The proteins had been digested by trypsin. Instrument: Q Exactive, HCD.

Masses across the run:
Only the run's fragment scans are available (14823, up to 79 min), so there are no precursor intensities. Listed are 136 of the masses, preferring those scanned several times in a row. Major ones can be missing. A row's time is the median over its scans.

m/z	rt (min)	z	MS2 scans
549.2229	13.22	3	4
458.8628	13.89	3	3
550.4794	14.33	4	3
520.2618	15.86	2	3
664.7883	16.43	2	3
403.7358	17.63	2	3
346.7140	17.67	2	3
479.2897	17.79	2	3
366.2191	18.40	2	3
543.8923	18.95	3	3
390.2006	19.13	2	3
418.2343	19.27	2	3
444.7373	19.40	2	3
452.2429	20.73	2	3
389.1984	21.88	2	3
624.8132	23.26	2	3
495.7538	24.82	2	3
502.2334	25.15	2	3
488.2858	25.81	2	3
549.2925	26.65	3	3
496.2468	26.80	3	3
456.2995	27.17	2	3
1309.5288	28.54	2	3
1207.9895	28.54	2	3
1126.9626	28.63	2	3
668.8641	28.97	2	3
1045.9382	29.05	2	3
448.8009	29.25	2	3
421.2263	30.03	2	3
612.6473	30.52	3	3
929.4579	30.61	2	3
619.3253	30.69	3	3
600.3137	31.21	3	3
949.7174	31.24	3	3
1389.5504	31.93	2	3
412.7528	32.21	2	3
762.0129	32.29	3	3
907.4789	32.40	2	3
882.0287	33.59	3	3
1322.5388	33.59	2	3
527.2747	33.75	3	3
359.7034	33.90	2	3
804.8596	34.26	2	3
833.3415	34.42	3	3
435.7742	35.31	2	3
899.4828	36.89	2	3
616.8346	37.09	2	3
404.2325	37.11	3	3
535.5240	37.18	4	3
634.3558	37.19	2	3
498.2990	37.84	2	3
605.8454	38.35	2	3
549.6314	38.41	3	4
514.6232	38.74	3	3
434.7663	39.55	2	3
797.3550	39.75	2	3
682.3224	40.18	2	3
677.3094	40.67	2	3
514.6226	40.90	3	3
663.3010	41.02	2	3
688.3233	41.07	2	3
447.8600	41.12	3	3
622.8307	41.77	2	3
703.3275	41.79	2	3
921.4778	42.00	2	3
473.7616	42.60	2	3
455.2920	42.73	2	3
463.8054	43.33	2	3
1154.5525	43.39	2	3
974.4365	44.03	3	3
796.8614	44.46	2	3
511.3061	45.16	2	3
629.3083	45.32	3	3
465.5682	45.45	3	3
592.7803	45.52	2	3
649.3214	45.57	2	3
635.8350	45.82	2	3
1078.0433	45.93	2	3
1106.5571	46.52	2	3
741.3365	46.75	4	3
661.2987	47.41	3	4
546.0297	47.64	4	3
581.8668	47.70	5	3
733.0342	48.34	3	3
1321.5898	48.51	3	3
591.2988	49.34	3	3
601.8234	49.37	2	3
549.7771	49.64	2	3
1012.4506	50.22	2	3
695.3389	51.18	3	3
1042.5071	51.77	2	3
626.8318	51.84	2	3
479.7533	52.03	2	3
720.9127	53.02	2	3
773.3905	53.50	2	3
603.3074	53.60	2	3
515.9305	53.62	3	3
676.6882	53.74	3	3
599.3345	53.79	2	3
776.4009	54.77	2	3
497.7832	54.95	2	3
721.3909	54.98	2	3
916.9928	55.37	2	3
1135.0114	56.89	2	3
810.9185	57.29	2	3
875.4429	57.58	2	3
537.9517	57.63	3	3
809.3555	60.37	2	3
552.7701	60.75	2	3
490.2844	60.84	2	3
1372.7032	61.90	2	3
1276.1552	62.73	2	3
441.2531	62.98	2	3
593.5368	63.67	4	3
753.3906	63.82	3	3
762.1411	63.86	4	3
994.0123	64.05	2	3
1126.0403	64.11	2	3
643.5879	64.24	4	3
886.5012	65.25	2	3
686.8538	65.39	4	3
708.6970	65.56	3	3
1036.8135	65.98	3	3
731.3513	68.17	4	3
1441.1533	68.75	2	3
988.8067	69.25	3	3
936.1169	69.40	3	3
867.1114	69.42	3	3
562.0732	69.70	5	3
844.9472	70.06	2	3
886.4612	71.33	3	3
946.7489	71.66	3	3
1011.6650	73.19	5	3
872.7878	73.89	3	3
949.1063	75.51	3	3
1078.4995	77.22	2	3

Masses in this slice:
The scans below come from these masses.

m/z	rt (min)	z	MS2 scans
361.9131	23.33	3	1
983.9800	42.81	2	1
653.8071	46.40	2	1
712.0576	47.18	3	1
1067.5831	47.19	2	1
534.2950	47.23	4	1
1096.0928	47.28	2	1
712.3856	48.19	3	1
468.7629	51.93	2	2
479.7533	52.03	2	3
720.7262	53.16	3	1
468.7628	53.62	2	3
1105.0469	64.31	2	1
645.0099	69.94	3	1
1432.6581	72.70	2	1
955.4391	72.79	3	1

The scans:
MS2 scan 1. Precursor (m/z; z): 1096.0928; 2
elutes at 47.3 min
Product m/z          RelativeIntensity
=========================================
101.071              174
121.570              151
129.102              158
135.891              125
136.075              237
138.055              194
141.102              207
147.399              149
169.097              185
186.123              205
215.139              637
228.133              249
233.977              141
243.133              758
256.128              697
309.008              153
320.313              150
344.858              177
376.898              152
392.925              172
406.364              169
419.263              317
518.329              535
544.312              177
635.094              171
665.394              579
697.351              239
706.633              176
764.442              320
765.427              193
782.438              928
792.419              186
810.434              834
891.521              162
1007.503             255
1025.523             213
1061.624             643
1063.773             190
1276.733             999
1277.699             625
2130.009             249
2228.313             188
Suggested sequence: ELLNSMNISQPTVVFVSK(cam)K (prob. 40%)
Peaks accounted for:
- 101.071: Q immonium
- 129.102: y1-H2O
- 215.139: a2
- 243.133: b2
- 419.263: y3
- 518.329: y4
- 544.312: internal PTVVF
- 665.394: y5
- 1061.624: y9
- 1276.733: y11

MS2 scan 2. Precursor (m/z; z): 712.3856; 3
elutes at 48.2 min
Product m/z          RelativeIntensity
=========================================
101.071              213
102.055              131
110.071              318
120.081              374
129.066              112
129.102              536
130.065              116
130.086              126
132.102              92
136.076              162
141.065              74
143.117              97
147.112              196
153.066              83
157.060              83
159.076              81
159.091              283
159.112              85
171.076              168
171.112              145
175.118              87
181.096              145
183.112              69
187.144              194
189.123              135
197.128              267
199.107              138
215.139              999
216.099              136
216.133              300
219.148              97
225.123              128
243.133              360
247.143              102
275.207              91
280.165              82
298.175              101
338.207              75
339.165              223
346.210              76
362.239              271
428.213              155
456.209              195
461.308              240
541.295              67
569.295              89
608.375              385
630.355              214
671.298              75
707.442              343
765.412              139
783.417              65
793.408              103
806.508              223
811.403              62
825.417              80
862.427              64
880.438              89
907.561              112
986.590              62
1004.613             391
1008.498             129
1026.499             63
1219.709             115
Suggested sequence: ELLN(deam)SMNISQPTVVFVSKK (prob. 60%); else ELLNSMN(deam)ISQPTVVFVSKK (prob. 25%)
Peaks accounted for, assuming the first:
- 101.071: Q immonium
- 102.055: a1
- 120.081: F immonium
- 129.102: y1-H2O
- 130.086: y1-NH3
- 147.112: y1
- 171.112: internal PT-CO
- 181.096: internal PT-H2O
- 199.107: internal PT
- 215.139: a2
- 216.099: internal SQ
- 216.133: internal SK
- 219.148: internal VF-CO
- 225.123: b2-H2O
- 243.133: b2
- 247.143: internal VF
- 275.207: y2
- 280.165: internal PTV-H2O
- 298.175: internal PTV
- 338.207: b3-H2O
- 346.210: internal VVF
- 362.239: y3
- 461.308: y4
- 608.375: y5
- 671.298: b6-H2O
- 707.442: y6
- 806.508: y7
- 907.561: y8
- 986.590: y9-H2O
- 1004.613: y9
- 1219.709: y11

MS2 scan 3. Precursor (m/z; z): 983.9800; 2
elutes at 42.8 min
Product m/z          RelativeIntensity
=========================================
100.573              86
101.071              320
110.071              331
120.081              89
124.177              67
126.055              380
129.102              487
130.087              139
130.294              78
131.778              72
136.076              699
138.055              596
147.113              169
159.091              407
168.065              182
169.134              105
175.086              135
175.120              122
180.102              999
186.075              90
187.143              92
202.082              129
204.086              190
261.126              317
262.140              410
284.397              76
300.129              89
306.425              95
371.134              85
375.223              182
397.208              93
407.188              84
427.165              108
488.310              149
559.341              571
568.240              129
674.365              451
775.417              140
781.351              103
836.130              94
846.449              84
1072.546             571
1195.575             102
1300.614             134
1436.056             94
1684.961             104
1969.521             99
Suggested sequence: IM(ox)SGYVNDPEATNALIDK (prob. 99%)
Peaks accounted for:
- 129.102: y1-H2O
- 130.087: y1-NH3
- 136.076: Y immonium
- 147.113: y1
- 261.126: b2
- 262.140: y2
- 375.223: y3
- 407.188: internal SGYV
- 488.310: y4
- 559.341: y5
- 568.240: b5
- 781.351: b7
- 1300.614: y12

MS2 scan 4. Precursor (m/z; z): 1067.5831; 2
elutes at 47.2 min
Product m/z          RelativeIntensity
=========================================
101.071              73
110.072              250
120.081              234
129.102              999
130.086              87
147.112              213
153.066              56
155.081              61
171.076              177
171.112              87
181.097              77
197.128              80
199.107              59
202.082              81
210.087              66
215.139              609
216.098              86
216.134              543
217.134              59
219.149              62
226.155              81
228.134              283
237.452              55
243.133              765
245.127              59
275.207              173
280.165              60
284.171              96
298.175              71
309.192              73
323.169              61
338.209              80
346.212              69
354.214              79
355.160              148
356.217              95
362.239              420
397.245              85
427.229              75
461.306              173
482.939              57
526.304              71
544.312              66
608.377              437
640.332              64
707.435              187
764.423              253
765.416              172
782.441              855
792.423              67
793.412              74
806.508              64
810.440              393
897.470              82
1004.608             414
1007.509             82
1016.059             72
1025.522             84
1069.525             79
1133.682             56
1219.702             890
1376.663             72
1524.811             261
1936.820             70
Suggested sequence: ELLNSMNISQPTVVFVSKK (prob. 99%)
Peaks accounted for:
- 101.071: Q immonium
- 120.081: F immonium
- 129.102: y1-H2O
- 130.086: y1-NH3
- 147.112: y1
- 171.112: internal PT-CO
- 181.097: internal PT-H2O
- 199.107: internal PT
- 202.082: internal NS
- 215.139: a2
- 216.098: internal SQ
- 216.134: internal SK
- 228.134: internal LN
- 243.133: b2
- 275.207: y2
- 280.165: internal PTV-H2O
- 298.175: internal PTV
- 338.209: b3-H2O
- 346.212: internal VVF
- 356.217: b3
- 362.239: y3
- 397.245: internal PTVV
- 461.306: y4
- 544.312: internal PTVVF
- 608.377: y5
- 806.508: y7
- 1004.608: y9
- 1219.702: y11

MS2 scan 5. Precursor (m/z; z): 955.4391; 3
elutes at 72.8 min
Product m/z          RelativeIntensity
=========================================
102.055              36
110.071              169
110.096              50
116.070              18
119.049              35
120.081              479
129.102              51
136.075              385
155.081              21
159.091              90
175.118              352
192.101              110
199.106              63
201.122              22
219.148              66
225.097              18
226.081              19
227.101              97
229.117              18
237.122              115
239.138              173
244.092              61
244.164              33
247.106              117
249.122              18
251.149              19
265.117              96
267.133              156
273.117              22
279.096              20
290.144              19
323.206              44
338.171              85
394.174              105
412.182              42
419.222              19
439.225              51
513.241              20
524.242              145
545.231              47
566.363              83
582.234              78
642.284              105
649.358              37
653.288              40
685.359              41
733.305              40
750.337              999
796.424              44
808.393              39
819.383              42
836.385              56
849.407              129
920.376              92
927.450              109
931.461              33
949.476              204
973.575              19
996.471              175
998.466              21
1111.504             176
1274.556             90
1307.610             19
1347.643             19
Suggested sequence: YTFVTSHLPPGFNEYDFVPESFDR (prob. 99%)
Peaks accounted for:
- 102.055: E immonium
- 110.071: H immonium
- 120.081: F immonium
- 136.075: Y immonium
- 155.081: internal PG
- 175.118: y1
- 199.106: internal PE-CO
- 201.122: internal VT
- 225.097: internal SH
- 226.081: internal NE-H2O
- 227.101: internal PE
- 237.122: a2
- 244.092: internal NE
- 247.106: b2-H2O
- 249.122: internal TF
- 251.149: internal HL
- 265.117: b2
- 273.117: y2-NH3
- 279.096: internal YD
- 290.144: y2
- 394.174: b3-H2O
- 412.182: b3
- 439.225: internal TSHL
- 513.241: internal PPGFN
- 524.242: y4
- 545.231: internal PGFNE
- 642.284: internal PPGFNE
- 653.288: y5
- 733.305: y6-NH3
- 750.337: y6
- 808.393: a7
- 836.385: b7
- 849.407: y7
- 931.461: b8-H2O
- 949.476: b8
- 996.471: y8
- 1111.504: y9
- 1274.556: y10

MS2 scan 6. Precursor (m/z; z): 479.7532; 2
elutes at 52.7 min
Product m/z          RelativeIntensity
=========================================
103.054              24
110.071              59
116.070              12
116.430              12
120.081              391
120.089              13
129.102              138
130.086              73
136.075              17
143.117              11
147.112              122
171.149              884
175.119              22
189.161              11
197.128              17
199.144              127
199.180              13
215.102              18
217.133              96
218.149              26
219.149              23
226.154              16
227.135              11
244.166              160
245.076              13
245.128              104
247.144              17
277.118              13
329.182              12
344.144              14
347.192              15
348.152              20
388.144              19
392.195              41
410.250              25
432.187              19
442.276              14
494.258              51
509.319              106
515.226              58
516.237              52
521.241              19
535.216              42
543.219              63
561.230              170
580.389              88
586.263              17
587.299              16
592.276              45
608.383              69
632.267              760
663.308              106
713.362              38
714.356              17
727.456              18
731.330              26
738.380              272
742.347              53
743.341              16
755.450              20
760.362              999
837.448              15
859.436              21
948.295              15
Suggested sequence: VVPFFEAK + a sodium ion in place of a proton (+21.982 Da) (site open) (prob. 90%)
Peaks accounted for:
- 120.081: F immonium
- 129.102: y1-H2O
- 130.086: y1-NH3
- 147.112: y1
- 171.149: a2
- 197.128: internal VP
- 199.144: b2
- 217.133: internal PF-CO
- 218.149: y2
- 245.128: internal PF
- 392.195: internal PFF
- 516.237: y4
- 543.219: internal PFFE(na)
- 663.308: y5
- 742.347: y6-H2O
- 743.341: y6-NH3
- 760.362: y6
- 859.436: y7

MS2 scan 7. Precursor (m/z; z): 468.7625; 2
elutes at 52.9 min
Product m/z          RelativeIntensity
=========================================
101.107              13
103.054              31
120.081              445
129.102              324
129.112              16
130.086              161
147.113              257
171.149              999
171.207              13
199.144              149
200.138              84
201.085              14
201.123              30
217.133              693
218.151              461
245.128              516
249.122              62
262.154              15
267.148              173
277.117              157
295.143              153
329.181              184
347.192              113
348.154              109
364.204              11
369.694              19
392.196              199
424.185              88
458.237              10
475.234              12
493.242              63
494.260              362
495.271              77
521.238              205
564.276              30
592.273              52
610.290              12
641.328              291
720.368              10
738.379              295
Relative to scan 6, this peptide measures about 21.98 Da lighter. Recurring here: scan 6's b2, y1 and y2. Shifted by that mass: that scan's y4 to 494.260, y5 to 641.328, y6 to 738.379.
Suggested sequence: VVPFFEAK (prob. 99%)
Peaks accounted for:
- 101.107: K immonium
- 120.081: F immonium
- 129.102: y1-H2O
- 130.086: y1-NH3
- 147.113: y1
- 171.149: a2
- 199.144: b2
- 200.138: y2-H2O
- 201.085: internal EA
- 201.123: y2-NH3
- 217.133: internal PF-CO
- 218.151: y2
- 245.128: internal PF
- 249.122: internal FE-CO
- 267.148: internal FF-CO
- 277.117: internal FE
- 295.143: internal FF
- 329.181: y3-H2O
- 347.192: y3
- 348.154: internal FEA
- 369.694: y6 2+
- 392.196: internal PFF
- 424.185: internal FFE
- 494.260: y4
- 521.238: internal PFFE
- 592.273: internal PFFEA
- 641.328: y5
- 720.368: y6-H2O
- 738.379: y6

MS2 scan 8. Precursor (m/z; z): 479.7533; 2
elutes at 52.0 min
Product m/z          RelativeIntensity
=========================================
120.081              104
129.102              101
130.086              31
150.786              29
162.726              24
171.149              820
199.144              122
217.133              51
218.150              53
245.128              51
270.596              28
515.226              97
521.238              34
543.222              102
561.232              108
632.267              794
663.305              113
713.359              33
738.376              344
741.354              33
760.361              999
Suggested sequence: VVPFFEAK with a sodium ion in place of a proton (+21.982 Da) (unlocalised) (prob. 40%)
Peaks accounted for:
- 120.081: F immonium
- 129.102: y1-H2O
- 130.086: y1-NH3
- 171.149: a2
- 199.144: b2
- 217.133: internal PF-CO
- 218.150: y2
- 245.128: internal PF
- 543.222: internal PFFE(na)
- 663.305: y5
- 713.359: a6
- 741.354: b6
- 760.361: y6

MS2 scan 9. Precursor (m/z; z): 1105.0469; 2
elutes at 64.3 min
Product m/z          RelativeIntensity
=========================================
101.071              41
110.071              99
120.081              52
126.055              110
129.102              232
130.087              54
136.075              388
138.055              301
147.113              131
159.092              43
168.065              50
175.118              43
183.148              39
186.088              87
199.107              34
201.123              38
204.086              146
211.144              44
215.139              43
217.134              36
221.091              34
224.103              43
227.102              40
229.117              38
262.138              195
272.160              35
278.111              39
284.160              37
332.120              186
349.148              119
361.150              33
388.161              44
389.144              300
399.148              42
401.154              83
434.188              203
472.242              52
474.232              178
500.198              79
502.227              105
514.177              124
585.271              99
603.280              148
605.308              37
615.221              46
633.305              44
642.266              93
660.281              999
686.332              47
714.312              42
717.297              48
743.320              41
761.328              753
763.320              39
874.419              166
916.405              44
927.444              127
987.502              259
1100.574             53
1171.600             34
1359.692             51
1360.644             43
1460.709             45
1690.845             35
Suggested sequence: QGYGLTETTSAILITPEGDDK (prob. 99%)
Peaks accounted for:
- 101.071: a1
- 129.102: y1-H2O
- 130.087: y1-NH3
- 136.075: Y immonium
- 147.113: y1
- 186.088: b2
- 199.107: internal TP
- 215.139: internal LT
- 221.091: internal GY
- 227.102: internal PE
- 262.138: y2
- 272.160: internal GLT
- 278.111: internal GYG
- 332.120: b3-NH3
- 349.148: b3
- 388.161: b4-H2O
- 389.144: b4-NH3
- 399.148: internal PEGD
- 434.188: y4
- 502.227: b5-NH3
- 514.177: internal PEGDD
- 603.280: b6-NH3
- 642.266: y6-H2O
- 660.281: y6
- 743.320: y7-H2O
- 761.328: y7
- 874.419: y8
- 987.502: y9
- 1100.574: y10
- 1171.600: y11
- 1359.692: y13
- 1690.845: y16

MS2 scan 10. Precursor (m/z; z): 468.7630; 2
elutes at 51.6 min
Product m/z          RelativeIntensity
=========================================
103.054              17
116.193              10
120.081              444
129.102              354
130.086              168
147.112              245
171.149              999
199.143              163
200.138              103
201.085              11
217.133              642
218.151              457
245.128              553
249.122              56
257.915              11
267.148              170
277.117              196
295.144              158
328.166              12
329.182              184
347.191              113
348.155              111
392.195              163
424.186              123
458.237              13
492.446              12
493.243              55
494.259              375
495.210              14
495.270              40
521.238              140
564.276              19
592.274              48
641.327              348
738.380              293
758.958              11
Same precursor as scan 7. Recurring here: scan 7's b2, y1, y2, y3, y4, y5 and y6.
Suggested sequence: VVPFFEAK (prob. 99%)
Peaks accounted for:
- 120.081: F immonium
- 129.102: y1-H2O
- 130.086: y1-NH3
- 147.112: y1
- 171.149: a2
- 199.143: b2
- 200.138: y2-H2O
- 201.085: internal EA
- 217.133: internal PF-CO
- 218.151: y2
- 245.128: internal PF
- 249.122: internal FE-CO
- 267.148: internal FF-CO
- 277.117: internal FE
- 295.144: internal FF
- 329.182: y3-H2O
- 347.191: y3
- 348.155: internal FEA
- 392.195: internal PFF
- 424.186: internal FFE
- 494.259: y4
- 521.238: internal PFFE
- 592.274: internal PFFEA
- 641.327: y5
- 738.380: y6

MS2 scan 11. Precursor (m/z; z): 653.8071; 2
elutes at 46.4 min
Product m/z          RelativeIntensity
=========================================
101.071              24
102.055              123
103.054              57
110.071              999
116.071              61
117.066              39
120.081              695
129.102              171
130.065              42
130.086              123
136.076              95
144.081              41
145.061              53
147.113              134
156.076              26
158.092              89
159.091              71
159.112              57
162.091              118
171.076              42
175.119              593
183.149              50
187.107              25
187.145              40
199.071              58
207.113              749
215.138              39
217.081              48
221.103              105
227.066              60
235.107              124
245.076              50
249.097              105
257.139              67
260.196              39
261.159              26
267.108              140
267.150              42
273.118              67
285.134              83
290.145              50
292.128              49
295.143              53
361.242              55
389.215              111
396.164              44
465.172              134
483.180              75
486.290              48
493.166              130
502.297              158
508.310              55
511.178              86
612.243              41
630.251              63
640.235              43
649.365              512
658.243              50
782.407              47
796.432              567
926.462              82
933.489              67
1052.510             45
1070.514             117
Suggested sequence: EDEHFFIVDR (prob. 99%)
Peaks accounted for:
- 102.055: a1
- 110.071: H immonium
- 120.081: F immonium
- 158.092: y1-NH3
- 175.119: y1
- 217.081: a2
- 227.066: b2-H2O
- 245.076: b2
- 249.097: internal EH-H2O
- 257.139: internal HF-CO
- 261.159: internal FI
- 267.108: internal EH
- 267.150: internal FF-CO
- 273.118: y2-NH3
- 285.134: internal HF
- 290.145: y2
- 295.143: internal FF
- 389.215: y3
- 483.180: a4
- 493.166: b4-H2O
- 502.297: y4
- 511.178: b4
- 630.251: a5
- 640.235: b5-H2O
- 649.365: y5
- 658.243: b5
- 796.432: y6
- 933.489: y7

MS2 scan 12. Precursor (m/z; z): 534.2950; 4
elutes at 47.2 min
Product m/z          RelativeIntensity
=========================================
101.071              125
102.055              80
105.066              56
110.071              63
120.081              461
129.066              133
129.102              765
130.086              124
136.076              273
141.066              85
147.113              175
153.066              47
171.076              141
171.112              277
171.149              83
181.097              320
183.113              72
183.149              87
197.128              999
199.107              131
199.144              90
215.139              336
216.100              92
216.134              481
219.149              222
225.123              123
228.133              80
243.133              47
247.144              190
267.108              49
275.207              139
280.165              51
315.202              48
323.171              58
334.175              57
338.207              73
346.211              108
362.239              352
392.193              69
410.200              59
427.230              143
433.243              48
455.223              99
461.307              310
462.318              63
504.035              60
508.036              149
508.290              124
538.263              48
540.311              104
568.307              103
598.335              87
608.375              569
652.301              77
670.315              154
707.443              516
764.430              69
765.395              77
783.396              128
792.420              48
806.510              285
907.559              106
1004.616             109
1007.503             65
Same neutral mass as scan 4, in a different charge state and at about the same time. The peaks in common include that scan's b2, y1, y2, y3, y4, y5, y7 and y9.
Suggested sequence: ELLNSMNISQPTVVFVSKK (prob. 99%)
Peaks accounted for:
- 101.071: Q immonium
- 102.055: a1
- 120.081: F immonium
- 129.102: y1-H2O
- 130.086: y1-NH3
- 147.113: y1
- 215.139: a2
- 225.123: b2-H2O
- 243.133: b2
- 275.207: y2
- 315.202: internal VSK
- 334.175: internal FVS
- 338.207: b3-H2O
- 346.211: internal VVF
- 362.239: y3
- 433.243: internal VFVS
- 461.307: y4
- 608.375: y5
- 670.315: b6-H2O
- 707.443: y6
- 806.510: y7
- 907.559: y8
- 1004.616: y9

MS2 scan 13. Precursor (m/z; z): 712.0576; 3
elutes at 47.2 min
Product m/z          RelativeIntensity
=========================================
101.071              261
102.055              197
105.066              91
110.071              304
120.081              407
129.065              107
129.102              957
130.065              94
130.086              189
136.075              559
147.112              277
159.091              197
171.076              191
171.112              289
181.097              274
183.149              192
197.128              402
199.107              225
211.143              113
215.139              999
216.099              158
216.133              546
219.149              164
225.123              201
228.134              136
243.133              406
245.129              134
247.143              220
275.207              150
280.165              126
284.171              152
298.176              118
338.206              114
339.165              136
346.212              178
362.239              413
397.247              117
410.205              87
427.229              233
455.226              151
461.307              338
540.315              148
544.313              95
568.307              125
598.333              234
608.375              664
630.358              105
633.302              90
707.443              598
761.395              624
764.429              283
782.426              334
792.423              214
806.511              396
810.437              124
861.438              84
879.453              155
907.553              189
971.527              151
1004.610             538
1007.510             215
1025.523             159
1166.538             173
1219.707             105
The same neutral mass as scan 12, in a different charge state and at about the same time. Recurring here: scan 12's y2, y3, y4, y5, y6, y7, y8 and y9.
Suggested sequence: ELLNSMNISQPTVVFVSKK (prob. 99%)
Peaks accounted for:
- 101.071: Q immonium
- 102.055: a1
- 120.081: F immonium
- 129.102: y1-H2O
- 130.086: y1-NH3
- 147.112: y1
- 215.139: a2
- 225.123: b2-H2O
- 243.133: b2
- 275.207: y2
- 280.165: internal PTV-H2O
- 298.176: internal PTV
- 338.206: b3-H2O
- 346.212: internal VVF
- 362.239: y3
- 461.307: y4
- 544.313: internal PTVVF
- 608.375: y5
- 707.443: y6
- 806.511: y7
- 907.553: y8
- 1004.610: y9
- 1219.707: y11

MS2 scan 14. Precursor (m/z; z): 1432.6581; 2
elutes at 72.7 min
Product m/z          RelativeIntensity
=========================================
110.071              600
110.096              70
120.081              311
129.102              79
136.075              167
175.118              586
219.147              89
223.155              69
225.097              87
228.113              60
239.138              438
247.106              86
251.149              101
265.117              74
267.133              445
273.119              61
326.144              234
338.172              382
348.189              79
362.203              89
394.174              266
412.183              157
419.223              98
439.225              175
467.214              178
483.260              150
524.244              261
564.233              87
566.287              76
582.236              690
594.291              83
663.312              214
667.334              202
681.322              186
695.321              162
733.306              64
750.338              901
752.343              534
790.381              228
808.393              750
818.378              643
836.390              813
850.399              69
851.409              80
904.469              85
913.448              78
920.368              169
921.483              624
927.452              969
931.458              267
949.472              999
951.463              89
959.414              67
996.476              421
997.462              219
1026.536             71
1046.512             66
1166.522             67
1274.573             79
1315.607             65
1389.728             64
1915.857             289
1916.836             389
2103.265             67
The same neutral mass as scan 5, in a different charge state and at about the same time. Shared peaks include that scan's b3, b7, b8, y1, y4, y6, y8 and y10.
Suggested sequence: YTFVTSHLPPGFNEYDFVPESFDR (prob. 90%)
Peaks accounted for:
- 110.071: H immonium
- 120.081: F immonium
- 136.075: Y immonium
- 175.118: y1
- 223.155: internal HL-CO
- 225.097: internal SH
- 247.106: b2-H2O
- 251.149: internal HL
- 265.117: b2
- 273.119: y2-NH3
- 326.144: internal TSH
- 348.189: internal TFV
- 394.174: b3-H2O
- 412.183: b3
- 439.225: internal TSHL
- 524.244: y4
- 594.291: b5-H2O
- 681.322: b6-H2O
- 733.306: y6-NH3
- 750.338: y6
- 808.393: a7
- 818.378: b7-H2O
- 836.390: b7
- 921.483: a8
- 931.458: b8-H2O
- 949.472: b8
- 996.476: y8
- 1274.573: y10
- 1915.857: y16

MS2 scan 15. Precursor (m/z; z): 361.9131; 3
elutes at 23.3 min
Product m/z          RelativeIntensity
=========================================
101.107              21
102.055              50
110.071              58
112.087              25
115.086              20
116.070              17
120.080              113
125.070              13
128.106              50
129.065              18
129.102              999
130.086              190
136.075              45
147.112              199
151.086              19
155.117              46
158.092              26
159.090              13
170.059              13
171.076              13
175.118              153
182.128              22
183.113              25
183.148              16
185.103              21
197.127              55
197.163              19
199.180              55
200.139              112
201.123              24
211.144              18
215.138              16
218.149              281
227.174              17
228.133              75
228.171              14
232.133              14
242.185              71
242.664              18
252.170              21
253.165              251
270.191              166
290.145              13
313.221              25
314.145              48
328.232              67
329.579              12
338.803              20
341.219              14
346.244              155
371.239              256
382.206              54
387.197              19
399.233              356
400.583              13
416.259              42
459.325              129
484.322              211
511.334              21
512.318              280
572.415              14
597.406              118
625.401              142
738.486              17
Suggested sequence: IREILIKAK (prob. 99%)
Peaks accounted for:
- 101.107: K immonium
- 102.055: E immonium
- 112.087: R-NH3 immonium
- 129.102: y1-H2O
- 130.086: y1-NH3
- 147.112: y1
- 199.180: internal IL-CO
- 200.139: y2-H2O
- 201.123: y2-NH3
- 218.149: y2
- 227.174: internal IL
- 242.185: internal IK
- 253.165: b2-NH3
- 270.191: b2
- 313.221: internal IKA
- 328.232: y3-H2O
- 346.244: y3
- 371.239: a3
- 382.206: b3-NH3
- 399.233: b3
- 459.325: y4
- 484.322: a4
- 512.318: b4
- 572.415: y5
- 597.406: a5
- 625.401: b5
- 738.486: b6

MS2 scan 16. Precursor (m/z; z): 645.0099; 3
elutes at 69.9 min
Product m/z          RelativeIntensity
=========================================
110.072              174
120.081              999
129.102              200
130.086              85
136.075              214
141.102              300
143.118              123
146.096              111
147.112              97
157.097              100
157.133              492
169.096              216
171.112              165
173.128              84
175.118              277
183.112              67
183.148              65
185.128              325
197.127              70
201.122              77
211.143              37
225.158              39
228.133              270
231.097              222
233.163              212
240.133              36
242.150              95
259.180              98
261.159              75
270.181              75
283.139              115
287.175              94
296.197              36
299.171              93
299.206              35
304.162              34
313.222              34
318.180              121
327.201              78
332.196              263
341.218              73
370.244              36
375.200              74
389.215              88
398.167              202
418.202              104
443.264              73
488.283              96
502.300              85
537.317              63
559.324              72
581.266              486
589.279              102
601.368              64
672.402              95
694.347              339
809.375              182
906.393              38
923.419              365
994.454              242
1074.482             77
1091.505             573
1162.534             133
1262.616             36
Suggested sequence: ALFIGVAVAPANDIYNER (prob. 99%)
Peaks accounted for:
- 120.081: F immonium
- 129.102: internal GV-CO
- 136.075: Y immonium
- 141.102: internal AP-CO
- 143.118: internal IG-CO
- 157.097: internal GV
- 157.133: a2
- 169.096: internal AP
- 171.112: internal IG
- 175.118: y1
- 185.128: b2
- 228.133: internal GVA
- 233.163: internal LF-CO
- 240.133: internal APA
- 242.150: internal AVA
- 261.159: internal LF
- 270.181: internal IGV
- 283.139: internal PAN
- 304.162: y2
- 318.180: internal FIG
- 327.201: internal GVAV
- 332.196: b3
- 341.218: internal IGVA
- 398.167: internal PAND
- 418.202: y3
- 502.300: b5
- 581.266: y4
- 601.368: b6
- 672.402: b7
- 694.347: y5
- 809.375: y6
- 906.393: y7-NH3
- 923.419: y7
- 994.454: y8
- 1074.482: y9-NH3
- 1091.505: y9
- 1162.534: y10

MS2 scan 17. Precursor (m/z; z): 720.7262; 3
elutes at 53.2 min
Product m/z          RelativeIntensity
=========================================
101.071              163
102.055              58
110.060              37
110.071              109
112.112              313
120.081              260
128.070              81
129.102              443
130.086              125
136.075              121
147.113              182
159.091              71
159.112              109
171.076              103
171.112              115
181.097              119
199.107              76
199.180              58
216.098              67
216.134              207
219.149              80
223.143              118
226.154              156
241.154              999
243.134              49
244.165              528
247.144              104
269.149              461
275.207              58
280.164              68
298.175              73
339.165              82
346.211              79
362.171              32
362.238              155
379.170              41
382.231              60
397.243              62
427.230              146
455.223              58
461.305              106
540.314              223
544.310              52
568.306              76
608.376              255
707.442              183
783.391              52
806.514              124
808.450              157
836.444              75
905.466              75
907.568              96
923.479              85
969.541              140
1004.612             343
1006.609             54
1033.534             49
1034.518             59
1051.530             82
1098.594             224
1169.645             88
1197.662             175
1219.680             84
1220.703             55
Compared with scan 4, this peptide measures about 26.01 Da heavier. Recurring here: scan 4's y1, y2, y3, y4, y5, y7 and y9. Shifted by that mass: that scan's b3 to 382.231.
Suggested sequence: (+26)-ELLNSMNISQPTVVFVSKK (prob. 90%)
Peaks accounted for:
- 101.071: Q immonium
- 102.055: E immonium
- 120.081: F immonium
- 128.070: a1
- 129.102: y1-H2O
- 130.086: y1-NH3
- 147.113: y1
- 241.154: a2
- 269.149: b2
- 275.207: y2
- 280.164: internal PTV-H2O
- 298.175: internal PTV
- 346.211: internal VVF
- 362.238: y3
- 382.231: b3
- 397.243: internal PTVV
- 461.305: y4
- 544.310: internal PTVVF
- 608.376: y5
- 707.442: y6
- 806.514: y7
- 907.568: y8
- 923.479: b8-H2O
- 1004.612: y9

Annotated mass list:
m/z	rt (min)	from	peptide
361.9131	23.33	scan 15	IREILIKAK
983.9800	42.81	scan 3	IM(ox)SGYVNDPEATNALIDK
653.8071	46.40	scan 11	EDEHFFIVDR
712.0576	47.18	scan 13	ELLNSMNISQPTVVFVSKK
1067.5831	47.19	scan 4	ELLNSMNISQPTVVFVSKK
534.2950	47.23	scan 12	ELLNSMNISQPTVVFVSKK
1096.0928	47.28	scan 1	ELLNSMNISQPTVVFVSK(cam)K (only a guess)
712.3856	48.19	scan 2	ELLN(deam)SMNISQPTVVFVSKK (uncertain)
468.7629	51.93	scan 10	VVPFFEAK
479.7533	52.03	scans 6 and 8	VVPFFEAK and a sodium ion in place of a proton (+21.982 Da), position not fixed by the fragments
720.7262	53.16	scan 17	(+26)-ELLNSMNISQPTVVFVSKK
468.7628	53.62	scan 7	VVPFFEAK
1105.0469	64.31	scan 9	QGYGLTETTSAILITPEGDDK
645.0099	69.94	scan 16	ALFIGVAVAPANDIYNER
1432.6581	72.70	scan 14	YTFVTSHLPPGFNEYDFVPESFDR
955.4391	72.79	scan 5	YTFVTSHLPPGFNEYDFVPESFDR